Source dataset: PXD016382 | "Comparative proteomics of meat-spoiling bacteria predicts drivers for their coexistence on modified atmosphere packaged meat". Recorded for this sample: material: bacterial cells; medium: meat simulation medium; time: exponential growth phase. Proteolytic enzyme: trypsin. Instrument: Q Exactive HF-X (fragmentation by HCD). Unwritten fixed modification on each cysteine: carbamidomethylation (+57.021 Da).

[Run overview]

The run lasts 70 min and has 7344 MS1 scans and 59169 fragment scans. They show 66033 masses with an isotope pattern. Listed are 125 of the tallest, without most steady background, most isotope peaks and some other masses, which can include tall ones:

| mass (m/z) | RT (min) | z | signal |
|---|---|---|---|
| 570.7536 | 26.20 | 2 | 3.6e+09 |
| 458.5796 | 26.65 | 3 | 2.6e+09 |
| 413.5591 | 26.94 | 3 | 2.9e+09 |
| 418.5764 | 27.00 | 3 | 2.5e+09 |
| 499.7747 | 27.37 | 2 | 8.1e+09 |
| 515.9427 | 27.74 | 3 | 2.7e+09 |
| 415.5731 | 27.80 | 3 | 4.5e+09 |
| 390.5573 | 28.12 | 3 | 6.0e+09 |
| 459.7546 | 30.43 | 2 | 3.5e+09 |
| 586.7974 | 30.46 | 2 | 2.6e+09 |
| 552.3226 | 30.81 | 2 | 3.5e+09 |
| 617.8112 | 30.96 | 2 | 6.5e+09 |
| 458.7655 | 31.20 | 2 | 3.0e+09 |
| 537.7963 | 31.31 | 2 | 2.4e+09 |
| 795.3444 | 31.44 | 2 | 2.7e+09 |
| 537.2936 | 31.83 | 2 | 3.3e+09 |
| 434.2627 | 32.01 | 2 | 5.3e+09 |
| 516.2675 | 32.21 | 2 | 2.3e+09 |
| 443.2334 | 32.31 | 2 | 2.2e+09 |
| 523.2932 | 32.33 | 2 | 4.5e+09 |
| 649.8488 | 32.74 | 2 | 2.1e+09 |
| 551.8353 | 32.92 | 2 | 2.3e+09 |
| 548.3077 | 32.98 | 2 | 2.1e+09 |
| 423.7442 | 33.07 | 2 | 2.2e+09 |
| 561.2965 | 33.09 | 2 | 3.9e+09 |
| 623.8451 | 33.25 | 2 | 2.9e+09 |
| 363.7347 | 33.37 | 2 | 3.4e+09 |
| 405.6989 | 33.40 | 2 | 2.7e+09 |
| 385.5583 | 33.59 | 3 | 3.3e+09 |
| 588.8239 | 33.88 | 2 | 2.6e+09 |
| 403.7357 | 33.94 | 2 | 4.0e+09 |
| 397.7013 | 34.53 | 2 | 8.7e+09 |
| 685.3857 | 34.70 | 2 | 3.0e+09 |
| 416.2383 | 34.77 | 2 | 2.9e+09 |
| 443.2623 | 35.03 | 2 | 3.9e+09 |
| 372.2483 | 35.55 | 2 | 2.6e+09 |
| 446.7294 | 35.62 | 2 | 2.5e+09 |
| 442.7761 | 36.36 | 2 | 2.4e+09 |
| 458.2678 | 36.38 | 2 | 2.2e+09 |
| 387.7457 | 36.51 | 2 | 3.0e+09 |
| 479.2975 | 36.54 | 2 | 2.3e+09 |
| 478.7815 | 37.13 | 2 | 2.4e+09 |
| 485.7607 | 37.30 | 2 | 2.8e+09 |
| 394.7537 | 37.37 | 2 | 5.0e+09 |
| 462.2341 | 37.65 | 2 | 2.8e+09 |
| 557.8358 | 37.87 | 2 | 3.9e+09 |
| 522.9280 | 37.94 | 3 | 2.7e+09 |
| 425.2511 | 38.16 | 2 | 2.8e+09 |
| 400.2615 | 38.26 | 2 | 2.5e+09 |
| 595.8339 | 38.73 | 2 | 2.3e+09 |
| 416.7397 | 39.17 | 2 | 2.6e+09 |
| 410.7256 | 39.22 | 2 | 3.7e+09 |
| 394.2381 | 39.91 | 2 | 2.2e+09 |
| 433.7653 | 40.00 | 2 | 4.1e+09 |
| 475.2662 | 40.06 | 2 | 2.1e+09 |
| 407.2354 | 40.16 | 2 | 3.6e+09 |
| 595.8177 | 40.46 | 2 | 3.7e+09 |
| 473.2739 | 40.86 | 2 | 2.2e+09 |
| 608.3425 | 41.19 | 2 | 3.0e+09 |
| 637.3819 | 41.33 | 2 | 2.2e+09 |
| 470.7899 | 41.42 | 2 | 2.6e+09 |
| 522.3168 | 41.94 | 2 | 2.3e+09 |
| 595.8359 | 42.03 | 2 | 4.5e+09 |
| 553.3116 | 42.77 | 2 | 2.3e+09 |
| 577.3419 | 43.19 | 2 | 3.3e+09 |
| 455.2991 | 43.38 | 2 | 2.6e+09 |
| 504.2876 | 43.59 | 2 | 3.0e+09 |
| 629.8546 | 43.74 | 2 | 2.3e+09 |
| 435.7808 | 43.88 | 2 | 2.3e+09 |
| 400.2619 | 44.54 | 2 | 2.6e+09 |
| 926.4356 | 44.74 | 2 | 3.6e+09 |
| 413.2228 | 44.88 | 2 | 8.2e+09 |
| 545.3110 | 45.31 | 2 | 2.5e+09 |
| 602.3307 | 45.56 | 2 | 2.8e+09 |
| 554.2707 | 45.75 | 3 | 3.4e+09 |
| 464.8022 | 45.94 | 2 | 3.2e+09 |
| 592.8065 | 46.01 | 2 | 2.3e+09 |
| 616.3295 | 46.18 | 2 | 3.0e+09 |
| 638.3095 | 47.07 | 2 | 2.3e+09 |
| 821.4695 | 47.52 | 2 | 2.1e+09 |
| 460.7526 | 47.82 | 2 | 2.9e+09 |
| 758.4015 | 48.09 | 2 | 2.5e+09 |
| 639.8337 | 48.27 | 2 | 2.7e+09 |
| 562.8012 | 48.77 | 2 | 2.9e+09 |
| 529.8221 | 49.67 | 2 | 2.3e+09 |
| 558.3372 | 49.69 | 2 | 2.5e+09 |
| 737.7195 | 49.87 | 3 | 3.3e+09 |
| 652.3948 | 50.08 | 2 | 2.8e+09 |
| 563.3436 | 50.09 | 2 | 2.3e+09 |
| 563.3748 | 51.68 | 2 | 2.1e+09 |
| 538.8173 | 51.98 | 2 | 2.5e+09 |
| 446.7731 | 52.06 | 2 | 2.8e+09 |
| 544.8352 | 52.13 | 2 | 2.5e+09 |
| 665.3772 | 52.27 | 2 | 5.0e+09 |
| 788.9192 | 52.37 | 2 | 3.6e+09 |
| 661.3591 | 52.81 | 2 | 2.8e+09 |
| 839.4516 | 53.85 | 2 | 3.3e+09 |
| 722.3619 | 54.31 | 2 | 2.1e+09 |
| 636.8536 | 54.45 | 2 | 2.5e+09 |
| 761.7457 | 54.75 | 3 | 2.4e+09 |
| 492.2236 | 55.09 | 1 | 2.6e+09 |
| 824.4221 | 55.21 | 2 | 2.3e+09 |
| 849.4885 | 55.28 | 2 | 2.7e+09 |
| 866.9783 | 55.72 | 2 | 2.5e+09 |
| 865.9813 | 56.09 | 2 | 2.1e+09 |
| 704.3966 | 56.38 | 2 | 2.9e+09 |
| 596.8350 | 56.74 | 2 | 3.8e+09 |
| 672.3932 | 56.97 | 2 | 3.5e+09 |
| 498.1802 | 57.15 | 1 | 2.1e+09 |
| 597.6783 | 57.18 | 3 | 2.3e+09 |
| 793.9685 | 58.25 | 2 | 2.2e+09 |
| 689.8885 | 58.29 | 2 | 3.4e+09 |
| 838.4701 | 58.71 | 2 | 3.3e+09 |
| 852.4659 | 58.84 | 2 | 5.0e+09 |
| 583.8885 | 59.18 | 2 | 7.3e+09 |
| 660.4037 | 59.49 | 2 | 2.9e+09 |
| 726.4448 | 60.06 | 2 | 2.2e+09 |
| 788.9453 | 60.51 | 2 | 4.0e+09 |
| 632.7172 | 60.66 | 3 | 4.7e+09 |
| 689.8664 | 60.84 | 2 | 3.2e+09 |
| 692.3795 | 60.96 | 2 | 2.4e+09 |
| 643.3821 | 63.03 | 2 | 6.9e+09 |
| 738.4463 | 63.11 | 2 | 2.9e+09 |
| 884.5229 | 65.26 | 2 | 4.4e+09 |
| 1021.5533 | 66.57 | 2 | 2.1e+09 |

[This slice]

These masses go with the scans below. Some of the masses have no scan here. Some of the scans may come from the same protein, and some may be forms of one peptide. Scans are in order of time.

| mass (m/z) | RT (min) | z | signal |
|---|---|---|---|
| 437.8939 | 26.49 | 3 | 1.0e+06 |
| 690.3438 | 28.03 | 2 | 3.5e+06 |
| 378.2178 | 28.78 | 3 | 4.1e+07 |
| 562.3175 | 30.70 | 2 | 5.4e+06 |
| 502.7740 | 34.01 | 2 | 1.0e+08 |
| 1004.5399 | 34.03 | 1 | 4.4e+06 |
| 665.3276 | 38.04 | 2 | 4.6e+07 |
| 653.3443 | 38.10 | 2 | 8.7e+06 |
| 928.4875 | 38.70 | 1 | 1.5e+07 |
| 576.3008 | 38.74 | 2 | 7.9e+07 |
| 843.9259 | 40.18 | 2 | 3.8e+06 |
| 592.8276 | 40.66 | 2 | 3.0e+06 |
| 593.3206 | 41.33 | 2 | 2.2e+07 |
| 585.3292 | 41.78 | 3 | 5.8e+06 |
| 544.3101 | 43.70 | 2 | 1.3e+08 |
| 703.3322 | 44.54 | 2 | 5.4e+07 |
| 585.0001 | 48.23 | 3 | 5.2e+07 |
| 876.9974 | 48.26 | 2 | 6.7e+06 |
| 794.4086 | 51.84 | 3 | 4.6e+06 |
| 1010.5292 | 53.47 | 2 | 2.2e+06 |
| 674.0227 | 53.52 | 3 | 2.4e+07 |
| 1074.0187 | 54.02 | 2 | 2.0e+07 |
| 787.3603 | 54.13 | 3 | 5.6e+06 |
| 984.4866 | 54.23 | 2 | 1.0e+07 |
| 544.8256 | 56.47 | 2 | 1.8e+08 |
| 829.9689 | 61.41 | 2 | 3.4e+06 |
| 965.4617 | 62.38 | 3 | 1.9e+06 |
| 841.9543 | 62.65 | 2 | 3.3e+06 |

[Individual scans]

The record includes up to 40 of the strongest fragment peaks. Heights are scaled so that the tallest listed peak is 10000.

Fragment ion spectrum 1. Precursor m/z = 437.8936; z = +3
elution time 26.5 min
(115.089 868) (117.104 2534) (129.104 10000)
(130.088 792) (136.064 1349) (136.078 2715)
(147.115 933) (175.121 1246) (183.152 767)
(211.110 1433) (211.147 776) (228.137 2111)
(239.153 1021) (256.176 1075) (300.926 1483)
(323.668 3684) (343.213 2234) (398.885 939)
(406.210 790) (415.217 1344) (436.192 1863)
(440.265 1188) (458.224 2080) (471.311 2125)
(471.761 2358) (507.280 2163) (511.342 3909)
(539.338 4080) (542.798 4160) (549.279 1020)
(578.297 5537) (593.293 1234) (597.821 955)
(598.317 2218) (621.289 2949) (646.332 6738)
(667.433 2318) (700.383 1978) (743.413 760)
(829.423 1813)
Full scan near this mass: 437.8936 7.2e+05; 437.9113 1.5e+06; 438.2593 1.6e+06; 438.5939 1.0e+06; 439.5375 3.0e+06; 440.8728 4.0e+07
Peaks accounted for: 175.121 (y1) | 578.297 (y6) | 458.224 (b4) | 621.289 (b5) | 136.078 (Imm-Y)
Possible peptides: {"RPGM[Oxidation]YIGSTSAR": "90%"}

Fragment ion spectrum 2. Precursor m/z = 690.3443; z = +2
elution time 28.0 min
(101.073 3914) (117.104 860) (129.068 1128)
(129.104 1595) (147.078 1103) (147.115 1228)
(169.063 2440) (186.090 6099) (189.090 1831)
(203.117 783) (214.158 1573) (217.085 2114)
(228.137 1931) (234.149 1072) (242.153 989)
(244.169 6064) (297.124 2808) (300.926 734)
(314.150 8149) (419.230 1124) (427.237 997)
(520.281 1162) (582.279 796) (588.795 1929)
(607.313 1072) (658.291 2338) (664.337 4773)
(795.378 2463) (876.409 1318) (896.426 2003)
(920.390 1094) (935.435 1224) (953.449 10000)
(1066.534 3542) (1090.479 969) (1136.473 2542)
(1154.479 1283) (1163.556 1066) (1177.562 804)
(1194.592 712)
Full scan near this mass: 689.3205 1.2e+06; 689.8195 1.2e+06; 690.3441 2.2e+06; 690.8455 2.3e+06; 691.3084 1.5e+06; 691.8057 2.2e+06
Peaks accounted for: 147.115 (y1) | 234.149 (y2) | 419.230 (y4) | 520.281 (y5) | 607.313 (y6) | 664.337 (y7) | 795.378 (y8) | 896.426 (y9) | 953.449 (y10) | 1066.534 (y11) | 1194.592 (y12) | 186.090 (b2) | 314.150 (b3) | 427.237 (b4) | 129.104 (y1-H2O) | 935.435 (y10-H2O) | 1177.562 (y12-NH3) | 588.795 (y12-H2O^2) | 169.063 (b2-NH3) | 297.124 (b3-NH3) | 189.090 (internal-ST) | 214.158 (internal-QI-CO) | 242.153 (internal-QI) | 101.073 (Imm-Q)
Possible peptides: {"GQQIGTMGSTGQSK": "99%"}

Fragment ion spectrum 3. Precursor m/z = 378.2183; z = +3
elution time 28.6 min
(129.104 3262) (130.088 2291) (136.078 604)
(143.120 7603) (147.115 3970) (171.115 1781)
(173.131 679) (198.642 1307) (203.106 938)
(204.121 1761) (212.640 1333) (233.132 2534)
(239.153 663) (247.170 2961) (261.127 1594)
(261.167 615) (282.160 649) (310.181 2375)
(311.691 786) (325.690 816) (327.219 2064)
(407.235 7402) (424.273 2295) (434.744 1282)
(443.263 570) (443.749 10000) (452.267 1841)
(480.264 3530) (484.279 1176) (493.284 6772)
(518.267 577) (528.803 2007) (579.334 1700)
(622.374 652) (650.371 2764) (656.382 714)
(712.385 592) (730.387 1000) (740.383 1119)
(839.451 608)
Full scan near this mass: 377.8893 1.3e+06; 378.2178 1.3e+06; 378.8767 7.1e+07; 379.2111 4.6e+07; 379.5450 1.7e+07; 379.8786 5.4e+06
Peaks accounted for: 147.115 (y1) | 130.088 (y1-NH3) | 443.263 (y8-NH3^2) | 203.106 (a2)
Possible peptides: {"TEQGELSLKK": "60%"}

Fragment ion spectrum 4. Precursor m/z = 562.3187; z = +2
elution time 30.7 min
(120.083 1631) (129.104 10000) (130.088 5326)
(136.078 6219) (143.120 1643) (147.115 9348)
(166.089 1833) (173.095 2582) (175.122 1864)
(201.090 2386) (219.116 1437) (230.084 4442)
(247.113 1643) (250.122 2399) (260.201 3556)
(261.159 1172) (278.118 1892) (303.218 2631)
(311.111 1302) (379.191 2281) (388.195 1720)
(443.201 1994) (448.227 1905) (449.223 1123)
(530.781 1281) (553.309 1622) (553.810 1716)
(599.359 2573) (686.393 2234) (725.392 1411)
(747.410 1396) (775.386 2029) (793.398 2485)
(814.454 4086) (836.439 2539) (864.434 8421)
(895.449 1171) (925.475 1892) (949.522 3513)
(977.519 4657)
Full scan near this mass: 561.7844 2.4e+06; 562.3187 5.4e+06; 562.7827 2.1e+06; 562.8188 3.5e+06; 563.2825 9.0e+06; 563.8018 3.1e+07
Peaks accounted for: 147.115 (y1) | 260.201 (y2) | 449.223 (b3) | 793.398 (b7) | 864.434 (b8) | 977.519 (b9) | 129.104 (y1-H2O) | 130.088 (y1-NH3) | 949.522 (y9-H2O) | 775.386 (b7-H2O) | 388.195 (b7-H2O^2) | 836.439 (a8) | 553.309 (precursor-H2O^2) | 173.095 (internal-TA) | 136.078 (Imm-Y) | 553.810 (precursor-H2O^2 M+1)
Possible peptides: {"RYEVGSTALK": "90%"}

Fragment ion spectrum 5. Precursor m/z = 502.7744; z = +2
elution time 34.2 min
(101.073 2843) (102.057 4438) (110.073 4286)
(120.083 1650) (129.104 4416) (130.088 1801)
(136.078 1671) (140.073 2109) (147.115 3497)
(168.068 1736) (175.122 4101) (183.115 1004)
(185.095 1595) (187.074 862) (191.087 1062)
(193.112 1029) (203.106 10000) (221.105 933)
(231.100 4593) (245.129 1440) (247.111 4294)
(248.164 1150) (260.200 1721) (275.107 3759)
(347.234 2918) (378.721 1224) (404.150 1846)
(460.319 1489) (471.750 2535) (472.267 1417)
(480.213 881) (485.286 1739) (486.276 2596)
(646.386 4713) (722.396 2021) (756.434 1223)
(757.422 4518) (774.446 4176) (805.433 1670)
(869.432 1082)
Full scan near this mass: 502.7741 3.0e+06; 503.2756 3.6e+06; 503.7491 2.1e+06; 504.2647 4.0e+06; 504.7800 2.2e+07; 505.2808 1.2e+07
Peaks accounted for: 147.115 (y1) | 260.200 (y2) | 347.234 (y3) | 460.319 (y4) | 646.386 (y6) | 774.446 (y7) | 231.100 (b2) | 129.104 (y1-H2O) | 130.088 (y1-NH3) | 756.434 (y7-H2O) | 757.422 (y7-NH3) | 378.721 (y7-H2O^2) | 203.106 (a2) | 187.074 (internal-GE) | 101.073 (Imm-Q) | 102.057 (Imm-E)
Possible peptides: {"TEQGELSLK": "99%"}

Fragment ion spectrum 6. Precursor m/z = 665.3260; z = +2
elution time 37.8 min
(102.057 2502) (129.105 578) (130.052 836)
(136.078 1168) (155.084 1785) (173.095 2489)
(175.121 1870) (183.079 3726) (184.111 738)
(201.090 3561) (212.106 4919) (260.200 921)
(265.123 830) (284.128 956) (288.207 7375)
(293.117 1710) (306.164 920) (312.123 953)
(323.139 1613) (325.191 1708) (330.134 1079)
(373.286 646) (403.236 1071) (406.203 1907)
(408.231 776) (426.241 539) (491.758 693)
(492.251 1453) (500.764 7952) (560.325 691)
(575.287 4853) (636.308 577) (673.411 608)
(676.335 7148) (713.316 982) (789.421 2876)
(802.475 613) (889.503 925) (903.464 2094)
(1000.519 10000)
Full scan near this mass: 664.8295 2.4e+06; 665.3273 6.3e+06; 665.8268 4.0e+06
Peaks accounted for: 175.121 (y1) | 288.207 (y2) | 403.236 (y3) | 575.287 (y5) | 676.335 (y6) | 789.421 (y7) | 903.464 (y8) | 1000.519 (y9) | 500.764 (y9^2) | 201.090 (b2) | 330.134 (b3) | 491.758 (y9-H2O^2) | 492.251 (y9-NH3^2) | 183.079 (b2-H2O) | 312.123 (b3-H2O) | 636.308 (b6-H2O) | 102.057 (a1) | 173.095 (a2) | 184.111 (internal-PN-CO) | 212.106 (internal-PN) | 325.191 (internal-PNL) | 426.241 (internal-PNLT)
Possible peptides: {"EAEPNLTGDDIR": "99%"}

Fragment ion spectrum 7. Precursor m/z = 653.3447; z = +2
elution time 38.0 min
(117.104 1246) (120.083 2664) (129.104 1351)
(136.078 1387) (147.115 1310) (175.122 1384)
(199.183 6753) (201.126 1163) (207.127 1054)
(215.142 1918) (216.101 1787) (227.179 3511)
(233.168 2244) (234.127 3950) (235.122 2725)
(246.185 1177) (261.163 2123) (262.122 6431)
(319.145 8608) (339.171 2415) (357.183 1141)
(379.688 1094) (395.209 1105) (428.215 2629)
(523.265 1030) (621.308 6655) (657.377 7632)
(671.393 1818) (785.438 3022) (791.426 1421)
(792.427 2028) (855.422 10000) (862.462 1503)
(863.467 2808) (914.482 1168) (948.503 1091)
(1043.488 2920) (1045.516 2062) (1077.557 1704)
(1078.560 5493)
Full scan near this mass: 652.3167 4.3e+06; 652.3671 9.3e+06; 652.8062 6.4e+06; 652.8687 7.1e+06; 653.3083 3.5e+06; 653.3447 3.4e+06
Peaks accounted for: 147.115 (y1) | 671.393 (y6) | 785.438 (y7) | 914.482 (y8) | 1045.516 (y9) | 523.265 (y9^2) | 261.163 (b2) | 129.104 (y1-H2O) | 233.168 (a2) | 120.083 (Imm-F)
Possible peptides: {"FLMENPDVGRK": "99%"}

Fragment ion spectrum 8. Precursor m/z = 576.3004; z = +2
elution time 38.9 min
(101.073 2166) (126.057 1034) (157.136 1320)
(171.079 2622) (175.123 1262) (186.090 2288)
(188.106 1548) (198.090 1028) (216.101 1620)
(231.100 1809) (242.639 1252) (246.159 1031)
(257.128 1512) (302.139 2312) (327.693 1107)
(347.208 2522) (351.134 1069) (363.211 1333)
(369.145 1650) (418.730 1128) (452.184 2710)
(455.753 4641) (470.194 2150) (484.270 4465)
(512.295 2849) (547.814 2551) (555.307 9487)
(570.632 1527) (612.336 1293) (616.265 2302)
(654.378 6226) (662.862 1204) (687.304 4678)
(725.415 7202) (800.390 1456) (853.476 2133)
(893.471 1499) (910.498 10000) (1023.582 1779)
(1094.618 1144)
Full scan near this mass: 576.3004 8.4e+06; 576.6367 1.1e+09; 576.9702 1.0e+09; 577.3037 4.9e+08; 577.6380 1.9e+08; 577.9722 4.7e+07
Peaks accounted for: no ion series assigned
Possible peptides: unassigned

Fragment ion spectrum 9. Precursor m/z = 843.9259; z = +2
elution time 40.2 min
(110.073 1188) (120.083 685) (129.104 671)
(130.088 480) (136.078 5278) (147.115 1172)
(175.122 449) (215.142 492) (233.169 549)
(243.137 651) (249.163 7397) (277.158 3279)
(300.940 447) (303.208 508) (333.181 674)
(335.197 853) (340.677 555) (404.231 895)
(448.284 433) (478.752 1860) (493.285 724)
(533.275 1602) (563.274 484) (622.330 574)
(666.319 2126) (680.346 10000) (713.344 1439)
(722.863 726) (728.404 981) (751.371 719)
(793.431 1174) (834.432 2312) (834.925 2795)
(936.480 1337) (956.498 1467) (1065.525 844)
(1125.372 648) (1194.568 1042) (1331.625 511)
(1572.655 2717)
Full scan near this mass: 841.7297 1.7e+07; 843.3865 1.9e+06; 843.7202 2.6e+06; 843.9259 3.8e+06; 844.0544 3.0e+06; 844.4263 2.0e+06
Peaks accounted for: 147.115 (y1) | 333.181 (y3) | 563.274 (y5) | 936.480 (y8) | 1065.525 (y9) | 1194.568 (y10) | 1331.625 (y11) | 666.319 (y11^2) | 722.863 (y12^2) | 243.137 (b2) | 493.285 (b4) | 622.330 (b5) | 751.371 (b6) | 129.104 (y1-H2O) | 130.088 (y1-NH3) | 215.142 (a2) | 834.925 (precursor-H2O^2) | 110.073 (Imm-H) | 136.078 (Imm-Y)
Possible peptides: {"ELLHEEPIYTEGEK": "99%"}

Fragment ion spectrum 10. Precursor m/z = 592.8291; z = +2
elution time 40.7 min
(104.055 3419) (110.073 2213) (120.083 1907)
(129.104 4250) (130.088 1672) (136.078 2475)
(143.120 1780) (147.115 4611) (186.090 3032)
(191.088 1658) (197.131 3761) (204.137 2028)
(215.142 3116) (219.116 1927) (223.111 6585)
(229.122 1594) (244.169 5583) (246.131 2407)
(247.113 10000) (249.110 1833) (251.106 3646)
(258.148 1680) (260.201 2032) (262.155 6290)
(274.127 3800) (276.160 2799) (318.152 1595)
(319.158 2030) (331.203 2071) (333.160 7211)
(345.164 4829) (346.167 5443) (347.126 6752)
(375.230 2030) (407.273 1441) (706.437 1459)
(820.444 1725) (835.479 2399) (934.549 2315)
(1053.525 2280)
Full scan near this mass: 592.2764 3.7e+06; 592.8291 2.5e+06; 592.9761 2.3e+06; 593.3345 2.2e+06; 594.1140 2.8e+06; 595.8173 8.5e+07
Peaks accounted for: 147.115 (y1) | 706.437 (y6) | 835.479 (y7) | 934.549 (y8) | 251.106 (b2) | 129.104 (y1-H2O) | 130.088 (y1-NH3) | 223.111 (a2) | 120.083 (Imm-F) | 136.078 (Imm-Y)
Possible peptides: {"SYVEFLNGKK": "90%"}

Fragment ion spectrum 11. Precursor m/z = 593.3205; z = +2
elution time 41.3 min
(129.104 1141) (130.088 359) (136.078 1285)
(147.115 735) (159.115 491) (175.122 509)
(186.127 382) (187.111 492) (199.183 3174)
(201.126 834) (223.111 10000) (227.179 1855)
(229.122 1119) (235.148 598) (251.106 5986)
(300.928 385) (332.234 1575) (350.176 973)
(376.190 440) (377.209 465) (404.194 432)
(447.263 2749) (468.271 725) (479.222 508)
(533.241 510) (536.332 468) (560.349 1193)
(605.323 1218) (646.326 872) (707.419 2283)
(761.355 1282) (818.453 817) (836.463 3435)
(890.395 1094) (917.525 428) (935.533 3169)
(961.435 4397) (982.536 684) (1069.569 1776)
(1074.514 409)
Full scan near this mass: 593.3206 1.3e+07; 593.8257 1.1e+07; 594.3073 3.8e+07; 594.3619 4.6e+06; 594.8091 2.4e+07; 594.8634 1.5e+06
Compared with scan 10, the neutral mass is about 0.98 Da heavier. Shared peaks include scan 10's b2 and y1. Shifted by that mass: scan 10's y6 to 707.419, y7 to 836.463, y8 to 935.533.
Peaks accounted for: 147.115 (y1) | 332.234 (y3) | 447.263 (y4) | 560.349 (y5) | 707.419 (y6) | 836.463 (y7) | 935.533 (y8) | 468.271 (y8^2) | 251.106 (b2) | 350.176 (b3) | 479.222 (b4) | 129.104 (y1-H2O) | 130.088 (y1-NH3) | 818.453 (y7-H2O) | 917.525 (y8-H2O) | 223.111 (a2) | 186.127 (internal-GK) | 201.126 (internal-VE-CO) | 229.122 (internal-VE) | 376.190 (internal-VEF) | 136.078 (Imm-Y)
Possible peptides: {"SYVEFLN[Deamidated]GKK": "99%"}

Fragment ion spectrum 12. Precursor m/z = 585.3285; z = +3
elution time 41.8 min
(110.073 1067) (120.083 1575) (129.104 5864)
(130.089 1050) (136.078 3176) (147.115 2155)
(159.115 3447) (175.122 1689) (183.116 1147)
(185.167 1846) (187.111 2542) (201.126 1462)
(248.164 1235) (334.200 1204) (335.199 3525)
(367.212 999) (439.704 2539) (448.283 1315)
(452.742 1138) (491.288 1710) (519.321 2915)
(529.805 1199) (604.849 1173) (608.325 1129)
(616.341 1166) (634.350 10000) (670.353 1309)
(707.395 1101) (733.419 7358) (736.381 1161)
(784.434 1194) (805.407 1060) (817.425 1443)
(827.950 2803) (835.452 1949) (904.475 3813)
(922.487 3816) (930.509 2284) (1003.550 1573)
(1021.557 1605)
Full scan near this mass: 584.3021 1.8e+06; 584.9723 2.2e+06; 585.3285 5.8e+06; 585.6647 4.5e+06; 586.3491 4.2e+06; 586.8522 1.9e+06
Peaks accounted for: 147.115 (y1) | 248.164 (y2) | 335.199 (y3) | 448.283 (y4) | 519.321 (y5) | 634.350 (y6) | 733.419 (y7) | 367.212 (y7^2) | 784.434 (y17^2) | 827.950 (y18^2) | 187.111 (b2) | 608.325 (b7) | 707.395 (b8) | 835.452 (b10) | 922.487 (b11) | 1021.557 (b12) | 129.104 (y1-H2O) | 130.089 (y1-NH3) | 616.341 (y6-H2O) | 904.475 (b11-H2O) | 452.742 (b11-H2O^2) | 1003.550 (b12-H2O) | 159.115 (a2) | 183.116 (internal-LS-H2O) | 201.126 (internal-LS) | 110.073 (Imm-H)
Possible peptides: {"VSGGLHGVGASVVN[Deamidated]ALSTK": "99%"}

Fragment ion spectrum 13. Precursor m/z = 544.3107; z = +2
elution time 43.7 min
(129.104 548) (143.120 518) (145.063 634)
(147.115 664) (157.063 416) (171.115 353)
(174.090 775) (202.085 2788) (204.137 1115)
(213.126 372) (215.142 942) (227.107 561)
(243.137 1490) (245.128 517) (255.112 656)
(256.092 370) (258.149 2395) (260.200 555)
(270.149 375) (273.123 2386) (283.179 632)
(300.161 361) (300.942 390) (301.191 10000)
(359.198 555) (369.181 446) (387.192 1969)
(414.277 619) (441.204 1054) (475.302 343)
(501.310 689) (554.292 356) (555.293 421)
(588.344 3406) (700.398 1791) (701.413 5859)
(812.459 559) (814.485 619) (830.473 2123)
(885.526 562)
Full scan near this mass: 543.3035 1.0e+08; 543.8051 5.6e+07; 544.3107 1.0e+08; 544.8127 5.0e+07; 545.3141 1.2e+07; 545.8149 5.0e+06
Peaks accounted for: 147.115 (y1) | 204.137 (y2) | 301.191 (y3) | 414.277 (y4) | 501.310 (y5) | 588.344 (y6) | 830.473 (y8) | 145.063 (b2) | 258.149 (b3) | 387.192 (b4) | 129.104 (y1-H2O) | 283.179 (y3-H2O) | 812.459 (y8-H2O) | 369.181 (b4-H2O) | 359.198 (a4) | 143.120 (internal-GL-CO) | 171.115 (internal-GL) | 215.142 (internal-LE-CO) | 243.137 (internal-LE) | 300.161 (internal-GLE)
Possible peptides: {"SGLEISSLPGK": "99%"}

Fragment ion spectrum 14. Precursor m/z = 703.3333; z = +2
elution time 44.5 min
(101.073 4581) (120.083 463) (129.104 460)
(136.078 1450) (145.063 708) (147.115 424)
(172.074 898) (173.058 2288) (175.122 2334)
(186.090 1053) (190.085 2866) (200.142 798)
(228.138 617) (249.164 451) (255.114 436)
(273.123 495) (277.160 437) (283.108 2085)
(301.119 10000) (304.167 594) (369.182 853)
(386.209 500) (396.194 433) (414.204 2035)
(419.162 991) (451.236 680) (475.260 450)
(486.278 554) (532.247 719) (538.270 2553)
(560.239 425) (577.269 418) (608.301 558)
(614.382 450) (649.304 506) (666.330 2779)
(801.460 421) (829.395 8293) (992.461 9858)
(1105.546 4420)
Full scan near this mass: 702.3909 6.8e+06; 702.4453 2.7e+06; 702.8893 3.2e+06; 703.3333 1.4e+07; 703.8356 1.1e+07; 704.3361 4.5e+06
Peaks accounted for: 175.122 (y1) | 304.167 (y2) | 451.236 (y3) | 538.270 (y4) | 666.330 (y5) | 829.395 (y6) | 992.461 (y7) | 1105.546 (y8) | 173.058 (b2) | 301.119 (b3) | 414.204 (b4) | 577.269 (b5) | 649.304 (y5-NH3) | 608.301 (y9-H2O^2) | 283.108 (b3-H2O) | 396.194 (b4-H2O) | 560.239 (b5-NH3) | 145.063 (a2) | 273.123 (a3) | 386.209 (a4) | 186.090 (internal-GQ) | 249.164 (internal-LY-CO) | 277.160 (internal-LY) | 101.073 (Imm-Q) | 120.083 (Imm-F) | 136.078 (Imm-Y)
Possible peptides: {"DGQLYYQSFER": "99%"}

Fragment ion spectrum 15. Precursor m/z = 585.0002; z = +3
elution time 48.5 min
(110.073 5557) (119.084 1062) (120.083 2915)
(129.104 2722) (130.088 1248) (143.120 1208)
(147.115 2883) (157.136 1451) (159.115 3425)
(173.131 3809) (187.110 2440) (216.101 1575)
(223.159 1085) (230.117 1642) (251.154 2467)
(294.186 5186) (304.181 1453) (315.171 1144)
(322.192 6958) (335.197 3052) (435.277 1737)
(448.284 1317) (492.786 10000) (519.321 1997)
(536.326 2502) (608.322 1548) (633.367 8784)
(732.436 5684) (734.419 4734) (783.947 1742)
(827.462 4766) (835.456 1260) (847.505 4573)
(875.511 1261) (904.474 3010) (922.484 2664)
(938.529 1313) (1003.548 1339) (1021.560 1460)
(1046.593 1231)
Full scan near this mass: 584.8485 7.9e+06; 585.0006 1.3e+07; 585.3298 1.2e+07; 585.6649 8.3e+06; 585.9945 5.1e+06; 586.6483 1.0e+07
Against scan 12, the neutral mass is about 0.98 Da lighter. Shared peaks include scan 12's b7, b10, b11, b12, y1, y3, y4 and y5. Moved by the same mass, divided by the ion's charge: scan 12's y6 to 633.367, y7 to 732.436, y17^2 to 783.947, y18^2 to 827.462.
Peaks accounted for: 147.115 (y1) | 335.197 (y3) | 448.284 (y4) | 519.321 (y5) | 633.367 (y6) | 732.436 (y7) | 1046.593 (y11) | 783.947 (y17^2) | 827.462 (y18^2) | 187.110 (b2) | 608.322 (b7) | 835.456 (b10) | 922.484 (b11) | 1021.560 (b12) | 129.104 (y1-H2O) | 130.088 (y1-NH3) | 904.474 (b11-H2O) | 1003.548 (b12-H2O) | 159.115 (a2) | 216.101 (internal-GAS) | 223.159 (internal-LH-CO) | 251.154 (internal-LH) | 315.171 (internal-SGGL) | 110.073 (Imm-H)
Possible peptides: {"VSGGLHGVGASVVNALSTK": "99%"}
Apparently also in the isolation window: ALHLTPIEFK [z=2] - 294.186 (y2) | 322.192 (b3) | 435.277 (b4) | 536.326 (b5) | 734.419 (y6) | 847.505 (y7) | 875.511 (b8)

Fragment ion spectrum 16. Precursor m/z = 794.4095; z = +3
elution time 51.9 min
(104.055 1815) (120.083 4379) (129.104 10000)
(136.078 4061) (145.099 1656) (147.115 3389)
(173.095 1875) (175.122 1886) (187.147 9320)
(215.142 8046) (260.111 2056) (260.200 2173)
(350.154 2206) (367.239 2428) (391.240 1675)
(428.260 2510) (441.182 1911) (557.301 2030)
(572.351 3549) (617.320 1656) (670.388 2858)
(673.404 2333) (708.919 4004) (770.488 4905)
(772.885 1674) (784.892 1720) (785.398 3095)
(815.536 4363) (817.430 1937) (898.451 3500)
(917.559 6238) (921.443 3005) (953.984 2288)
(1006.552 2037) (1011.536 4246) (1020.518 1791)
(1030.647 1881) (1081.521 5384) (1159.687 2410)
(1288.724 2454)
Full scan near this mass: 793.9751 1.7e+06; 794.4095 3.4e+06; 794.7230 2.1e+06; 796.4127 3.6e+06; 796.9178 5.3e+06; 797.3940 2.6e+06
Peaks accounted for: 147.115 (y1) | 260.200 (y2) | 187.147 (y3^2) | 1006.552 (y9) | 817.430 (y14^2) | 953.984 (y16^2) | 215.142 (b2) | 129.104 (y1-H2O) | 104.055 (Imm-M)
Possible peptides: {"TLMQCLQEQEITSDKSDLLK as its M+1 isotope": "90%"}

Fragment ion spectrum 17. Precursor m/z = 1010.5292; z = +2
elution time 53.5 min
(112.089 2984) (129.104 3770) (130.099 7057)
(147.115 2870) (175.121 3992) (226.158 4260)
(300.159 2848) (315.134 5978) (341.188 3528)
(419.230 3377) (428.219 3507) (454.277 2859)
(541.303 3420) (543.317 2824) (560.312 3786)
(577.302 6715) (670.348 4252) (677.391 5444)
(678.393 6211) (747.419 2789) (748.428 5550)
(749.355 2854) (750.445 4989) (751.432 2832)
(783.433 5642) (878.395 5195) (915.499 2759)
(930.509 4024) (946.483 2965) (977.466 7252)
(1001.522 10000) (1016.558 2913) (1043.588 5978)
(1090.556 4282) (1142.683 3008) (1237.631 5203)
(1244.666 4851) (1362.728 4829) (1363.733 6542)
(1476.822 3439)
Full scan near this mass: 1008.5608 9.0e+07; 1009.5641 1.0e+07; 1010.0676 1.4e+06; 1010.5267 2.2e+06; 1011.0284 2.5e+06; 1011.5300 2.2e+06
Peaks accounted for: 147.115 (y1) | 419.230 (y5) | 577.302 (y7) | 749.355 (y9) | 878.395 (y10) | 977.466 (y11) | 1090.556 (y12) | 1237.631 (y13) | 946.483 (y19^2) | 226.158 (b2) | 341.188 (b3) | 454.277 (b4) | 541.303 (b5) | 670.348 (b6) | 783.433 (b7) | 930.509 (b8) | 1043.588 (b9) | 129.104 (y1-H2O) | 1001.522 (precursor-H2O^2)
Possible peptides: {"KPDLSELFIVEGDSAGGSAK": "98%"}

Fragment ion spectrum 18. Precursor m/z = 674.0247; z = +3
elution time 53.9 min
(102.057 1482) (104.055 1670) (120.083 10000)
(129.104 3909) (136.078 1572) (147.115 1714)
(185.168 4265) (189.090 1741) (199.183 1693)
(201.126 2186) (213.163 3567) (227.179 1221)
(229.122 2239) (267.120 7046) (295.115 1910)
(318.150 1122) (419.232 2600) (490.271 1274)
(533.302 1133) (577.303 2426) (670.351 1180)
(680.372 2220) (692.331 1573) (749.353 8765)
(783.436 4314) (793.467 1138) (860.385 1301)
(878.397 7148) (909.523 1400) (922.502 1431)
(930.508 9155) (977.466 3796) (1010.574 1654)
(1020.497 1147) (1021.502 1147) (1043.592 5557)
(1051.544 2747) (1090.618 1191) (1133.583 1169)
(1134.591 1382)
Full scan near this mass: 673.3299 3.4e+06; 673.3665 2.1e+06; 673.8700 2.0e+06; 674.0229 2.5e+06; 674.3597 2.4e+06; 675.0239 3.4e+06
The same neutral mass as scan 17, in a different charge state and at about the same time. Shared peaks include scan 17's b8, b9, y1, y5, y7, y9, y10 and y11.
Peaks accounted for: 147.115 (y1) | 419.232 (y5) | 490.271 (y6) | 577.303 (y7) | 692.331 (y8) | 749.353 (y9) | 878.397 (y10) | 977.466 (y11) | 670.351 (b6) | 783.436 (b7) | 930.508 (b8) | 1043.592 (b9) | 129.104 (y1-H2O) | 201.126 (y2-NH3) | 860.385 (y10-H2O) | 185.168 (internal-IV-CO) | 213.163 (internal-IV) | 229.122 (internal-DL) | 102.057 (Imm-E) | 120.083 (Imm-F)
Possible peptides: {"KPDLSELFIVEGDSAGGSAK": "50%", "DPKISEIFIVEGDSAGGSAK": "45%"}
More than one sequence is compatible with the scan.

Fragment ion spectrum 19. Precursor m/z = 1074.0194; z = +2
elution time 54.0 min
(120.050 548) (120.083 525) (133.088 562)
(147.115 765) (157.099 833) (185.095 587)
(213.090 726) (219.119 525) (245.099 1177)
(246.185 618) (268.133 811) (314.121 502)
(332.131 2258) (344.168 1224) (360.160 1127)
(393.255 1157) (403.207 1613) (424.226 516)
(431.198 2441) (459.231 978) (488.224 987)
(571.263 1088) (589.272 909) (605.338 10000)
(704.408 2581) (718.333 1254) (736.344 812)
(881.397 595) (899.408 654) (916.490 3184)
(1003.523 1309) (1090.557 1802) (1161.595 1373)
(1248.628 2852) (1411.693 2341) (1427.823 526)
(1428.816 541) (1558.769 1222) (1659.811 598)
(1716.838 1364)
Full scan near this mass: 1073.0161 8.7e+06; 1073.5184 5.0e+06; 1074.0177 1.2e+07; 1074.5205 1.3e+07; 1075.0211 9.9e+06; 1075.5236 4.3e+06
Peaks accounted for: 147.115 (y1) | 246.185 (y2) | 393.255 (y3) | 605.338 (y5) | 704.408 (y6) | 916.490 (y8) | 1003.523 (y9) | 1090.557 (y10) | 1161.595 (y11) | 1248.628 (y12) | 1411.693 (y13) | 1558.769 (y14) | 1659.811 (y15) | 1716.838 (y16) | 185.095 (b2) | 332.131 (b3) | 431.198 (b4) | 488.224 (b5) | 589.272 (b6) | 736.344 (b7) | 899.408 (b8) | 268.133 (b3-CH4SO) | 314.121 (b3-H2O) | 424.226 (b5-CH4SO) | 571.263 (b6-H2O) | 718.333 (b7-H2O) | 881.397 (b8-H2O) | 157.099 (a2) | 403.207 (a4) | 213.090 (internal-PD) | 245.099 (internal-PM[Oxidation]) | 344.168 (internal-PM[Oxidation]V) | 360.160 (internal-PDF) | 459.231 (internal-VPDF) | 120.083 (Imm-F)
Possible peptides: {"SPM[Oxidation]VGTFYSASSPDVPDFVK": "99%"}

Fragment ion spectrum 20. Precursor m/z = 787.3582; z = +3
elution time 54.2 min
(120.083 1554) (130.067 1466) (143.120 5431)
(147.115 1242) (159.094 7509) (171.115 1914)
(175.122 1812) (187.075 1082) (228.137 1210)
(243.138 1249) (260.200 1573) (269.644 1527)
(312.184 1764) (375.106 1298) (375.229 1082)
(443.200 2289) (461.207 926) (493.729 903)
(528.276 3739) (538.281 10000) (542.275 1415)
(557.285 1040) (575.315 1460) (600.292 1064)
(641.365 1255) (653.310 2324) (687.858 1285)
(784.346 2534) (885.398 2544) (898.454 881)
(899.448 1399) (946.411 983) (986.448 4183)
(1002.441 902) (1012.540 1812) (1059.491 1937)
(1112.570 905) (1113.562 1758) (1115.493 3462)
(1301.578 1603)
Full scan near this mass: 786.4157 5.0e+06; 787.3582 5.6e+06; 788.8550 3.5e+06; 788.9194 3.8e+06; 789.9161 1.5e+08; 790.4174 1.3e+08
Peaks accounted for: 175.122 (y1) | 312.184 (y2) | 538.281 (y4) | 269.644 (y4^2) | 653.310 (y5) | 784.346 (y6) | 885.398 (y7) | 443.200 (y7^2) | 986.448 (y8) | 493.729 (y8^2) | 1115.493 (y9) | 1301.578 (y10) | 1002.441 (y16^2) | 171.115 (b2) | 228.137 (b3) | 946.411 (b9) | 1059.491 (b10) | 143.120 (a2) | 187.075 (internal-GE) | 159.094 (Imm-W)
Possible peptides: {"GLGEM[Oxidation]NAEQLWETTMDPEHR": "99%"}

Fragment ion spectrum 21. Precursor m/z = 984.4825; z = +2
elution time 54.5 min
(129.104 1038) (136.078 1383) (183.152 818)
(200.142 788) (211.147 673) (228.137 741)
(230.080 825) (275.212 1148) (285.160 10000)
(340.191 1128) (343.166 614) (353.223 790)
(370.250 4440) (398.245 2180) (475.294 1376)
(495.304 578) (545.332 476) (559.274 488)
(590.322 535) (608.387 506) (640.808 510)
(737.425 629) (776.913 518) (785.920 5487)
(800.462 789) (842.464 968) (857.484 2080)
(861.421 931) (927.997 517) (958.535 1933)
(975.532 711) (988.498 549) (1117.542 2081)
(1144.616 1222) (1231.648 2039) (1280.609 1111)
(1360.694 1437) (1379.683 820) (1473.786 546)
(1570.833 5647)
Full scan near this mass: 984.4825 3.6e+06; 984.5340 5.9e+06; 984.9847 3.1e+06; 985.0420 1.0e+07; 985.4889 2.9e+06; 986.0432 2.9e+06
Peaks accounted for: 545.332 (b4) | 988.498 (b8) | 1117.542 (b9) | 559.274 (b9^2) | 1280.609 (b10) | 640.808 (b10^2) | 1379.683 (b11) | 861.421 (b14^2) | 136.078 (Imm-Y)
Possible peptides: {"RQFIEENAEYVDNLDI": "90%"}

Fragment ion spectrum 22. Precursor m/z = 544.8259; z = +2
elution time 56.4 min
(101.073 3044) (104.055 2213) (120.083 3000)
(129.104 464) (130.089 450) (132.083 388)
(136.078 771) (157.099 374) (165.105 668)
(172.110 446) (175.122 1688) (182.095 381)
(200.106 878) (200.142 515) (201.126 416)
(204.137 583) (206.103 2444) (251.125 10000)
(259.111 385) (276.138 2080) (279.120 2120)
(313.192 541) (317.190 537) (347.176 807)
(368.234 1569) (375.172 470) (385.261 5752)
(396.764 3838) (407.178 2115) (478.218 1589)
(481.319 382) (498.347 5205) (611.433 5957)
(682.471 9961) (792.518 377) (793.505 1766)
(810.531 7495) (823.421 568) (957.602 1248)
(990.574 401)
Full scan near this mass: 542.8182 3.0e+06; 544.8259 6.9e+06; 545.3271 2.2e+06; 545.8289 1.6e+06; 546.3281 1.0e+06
Peaks accounted for: 175.122 (y1) | 385.261 (y3) | 498.347 (y4) | 611.433 (y5) | 682.471 (y6) | 810.531 (y7) | 957.602 (y8) | 279.120 (b2) | 407.178 (b3) | 478.218 (b4) | 368.234 (y3-NH3) | 481.319 (y4-NH3) | 793.505 (y7-NH3) | 251.125 (a2) | 172.110 (internal-QA-CO) | 200.106 (internal-QA) | 276.138 (internal-FQ) | 313.192 (internal-QAI) | 347.176 (internal-FQA) | 101.073 (Imm-Q) | 104.055 (Imm-M) | 120.083 (Imm-F)
Possible peptides: {"MFQAILPIR": "99%"}

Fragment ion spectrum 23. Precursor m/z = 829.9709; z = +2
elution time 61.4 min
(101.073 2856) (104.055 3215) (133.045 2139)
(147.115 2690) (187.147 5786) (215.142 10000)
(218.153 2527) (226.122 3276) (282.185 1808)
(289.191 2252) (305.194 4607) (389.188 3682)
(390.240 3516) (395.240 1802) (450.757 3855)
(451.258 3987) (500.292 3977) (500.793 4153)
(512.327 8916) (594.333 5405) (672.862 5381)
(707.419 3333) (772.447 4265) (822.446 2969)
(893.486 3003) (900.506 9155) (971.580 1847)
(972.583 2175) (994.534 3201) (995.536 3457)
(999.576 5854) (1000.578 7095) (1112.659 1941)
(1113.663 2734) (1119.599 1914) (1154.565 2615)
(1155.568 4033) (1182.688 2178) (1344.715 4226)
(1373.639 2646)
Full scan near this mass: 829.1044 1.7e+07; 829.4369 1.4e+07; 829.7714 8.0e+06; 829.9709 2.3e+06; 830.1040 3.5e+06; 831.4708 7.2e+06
Peaks accounted for: 147.115 (y1) | 1119.599 (y9) | 1344.715 (y11) | 672.862 (y11^2) | 215.142 (b2) | 187.147 (a2) | 101.073 (Imm-Q) | 104.055 (Imm-M)
Possible peptides: {"TIVPQVNLIEWSMK as its M+1 isotope": "55%"}

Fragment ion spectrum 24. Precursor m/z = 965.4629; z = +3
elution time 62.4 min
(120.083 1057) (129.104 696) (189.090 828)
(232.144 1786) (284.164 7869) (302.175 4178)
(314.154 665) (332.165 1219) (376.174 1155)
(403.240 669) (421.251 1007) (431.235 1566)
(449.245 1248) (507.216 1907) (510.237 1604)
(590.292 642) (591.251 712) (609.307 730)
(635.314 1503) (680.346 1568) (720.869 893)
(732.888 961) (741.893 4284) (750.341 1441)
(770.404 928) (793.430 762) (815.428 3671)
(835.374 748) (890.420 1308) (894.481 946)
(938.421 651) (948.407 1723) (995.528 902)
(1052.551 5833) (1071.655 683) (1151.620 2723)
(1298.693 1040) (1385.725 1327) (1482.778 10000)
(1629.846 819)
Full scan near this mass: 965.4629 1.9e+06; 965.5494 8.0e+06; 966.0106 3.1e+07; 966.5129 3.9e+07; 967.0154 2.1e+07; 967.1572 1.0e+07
Peaks accounted for: no ion series assigned
Possible peptides: no reliable match

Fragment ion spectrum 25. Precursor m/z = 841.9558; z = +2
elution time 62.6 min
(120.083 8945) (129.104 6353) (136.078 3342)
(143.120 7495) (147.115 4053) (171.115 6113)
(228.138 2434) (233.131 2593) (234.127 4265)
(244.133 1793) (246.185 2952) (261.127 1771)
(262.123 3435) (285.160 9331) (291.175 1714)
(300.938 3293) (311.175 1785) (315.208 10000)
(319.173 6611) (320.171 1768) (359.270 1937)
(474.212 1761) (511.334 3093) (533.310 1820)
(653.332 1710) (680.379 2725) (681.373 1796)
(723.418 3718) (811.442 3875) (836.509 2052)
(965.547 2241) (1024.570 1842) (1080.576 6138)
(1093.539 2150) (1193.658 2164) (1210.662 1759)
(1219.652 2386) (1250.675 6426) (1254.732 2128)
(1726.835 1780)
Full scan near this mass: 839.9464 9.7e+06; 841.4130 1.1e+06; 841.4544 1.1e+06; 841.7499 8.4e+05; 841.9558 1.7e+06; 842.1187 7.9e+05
Peaks accounted for: 147.115 (y1) | 246.185 (y2) | 359.270 (y3) | 723.418 (y6) | 836.509 (y7) | 965.547 (y8) | 1080.576 (y9) | 1193.658 (y10) | 1250.675 (y11) | 171.115 (b2) | 285.160 (b3) | 129.104 (y1-H2O) | 143.120 (a2) | 228.138 (internal-IN) | 234.127 (internal-NF-CO) | 262.123 (internal-NF) | 120.083 (Imm-F) | 136.078 (Imm-Y)
Possible peptides: {"GINFGLDELSNYIVK as its M+1 isotope": "99%"}

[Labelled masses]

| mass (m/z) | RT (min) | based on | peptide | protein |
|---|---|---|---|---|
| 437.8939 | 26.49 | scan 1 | RPGM[Oxidation]YIGSTSAR | gyrB |
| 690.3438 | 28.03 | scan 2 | GQQIGTMGSTGQSK | Peptidase M23 domain-containing protein (A0A1D2L760) |
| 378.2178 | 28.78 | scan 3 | TEQGELSLKK (uncertain) | accB, if the peptide is right |
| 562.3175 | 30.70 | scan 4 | RYEVGSTALK | Peptidase M23 domain-containing protein (A0A1D2L760) |
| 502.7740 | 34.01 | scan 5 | TEQGELSLK | accB |
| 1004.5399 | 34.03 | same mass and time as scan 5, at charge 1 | TEQGELSLK | accB |
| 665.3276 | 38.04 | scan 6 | EAEPNLTGDDIR | gyrB |
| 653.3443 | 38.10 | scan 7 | FLMENPDVGRK | gyrB |
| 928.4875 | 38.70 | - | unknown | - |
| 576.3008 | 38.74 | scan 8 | unknown | - |
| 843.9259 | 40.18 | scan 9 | ELLHEEPIYTEGEK | gyrB |
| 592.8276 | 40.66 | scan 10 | SYVEFLNGKK | gyrB |
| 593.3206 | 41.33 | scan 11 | SYVEFLN[Deamidated]GKK | gyrB |
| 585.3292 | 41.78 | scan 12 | VSGGLHGVGASVVN[Deamidated]ALSTK | gyrB |
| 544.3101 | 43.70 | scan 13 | SGLEISSLPGK | gyrB |
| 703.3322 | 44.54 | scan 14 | DGQLYYQSFER | gyrB |
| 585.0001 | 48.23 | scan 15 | VSGGLHGVGASVVNALSTK | gyrB |
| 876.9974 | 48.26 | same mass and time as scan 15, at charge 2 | VSGGLHGVGASVVNALSTK | gyrB |
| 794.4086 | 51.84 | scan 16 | TLMQCLQEQEITSDKSDLLK as its M+1 isotope | Peptidase M23 domain-containing protein (A0A1D2L760) |
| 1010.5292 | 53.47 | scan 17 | KPDLSELFIVEGDSAGGSAK | gyrB |
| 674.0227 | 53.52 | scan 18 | KPDLSELFIVEGDSAGGSAK (uncertain) | gyrB, if the peptide is right |
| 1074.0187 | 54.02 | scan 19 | SPM[Oxidation]VGTFYSASSPDVPDFVK | accB |
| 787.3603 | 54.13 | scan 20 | GLGEM[Oxidation]NAEQLWETTMDPEHR | gyrB |
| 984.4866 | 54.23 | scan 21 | RQFIEENAEYVDNLDI | gyrB |
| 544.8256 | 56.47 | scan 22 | MFQAILPIR | gyrB |
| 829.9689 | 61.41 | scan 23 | TIVPQVNLIEWSMK as its M+1 isotope (uncertain) | Peptidase M23 domain-containing protein (A0A1D2L760), if the peptide is right |
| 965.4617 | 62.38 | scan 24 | unknown | - |
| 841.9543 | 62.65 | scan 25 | GINFGLDELSNYIVK as its M+1 isotope | Peptidase M23 domain-containing protein (A0A1D2L760) |

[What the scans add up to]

- Scans 1, 6, 7, 9, 10, 11, 12, 13, 14, 15, 17, 20, 21 and 22: 12 peptides of DNA gyrase subunit B (gyrB, A0A1D2L125). These scans cover residues 33-44, 121-139, 147-157, 236-259, 317-328, 372-382, 408-418, 426-445, 451-459, 583-602 and 631-646 of its 646 residues. Scan 18 may belong here too.
- Scans 2, 4, 16 and 25: 4 peptides of Peptidase M23 domain-containing protein (CNY62_01460, A0A1D2L760). These scans cover residues 20-39, 86-100, 186-195 and 875-888 of its 916 residues. Scan 23 may belong here too.
- Scans 5 and 19: 2 peptides of Biotin carboxyl carrier protein of acetyl-CoA carboxylase (accB, A0A1D2L755). These scans cover residues 26-34 and 81-100 of its 154 residues. Scan 3 may belong here too.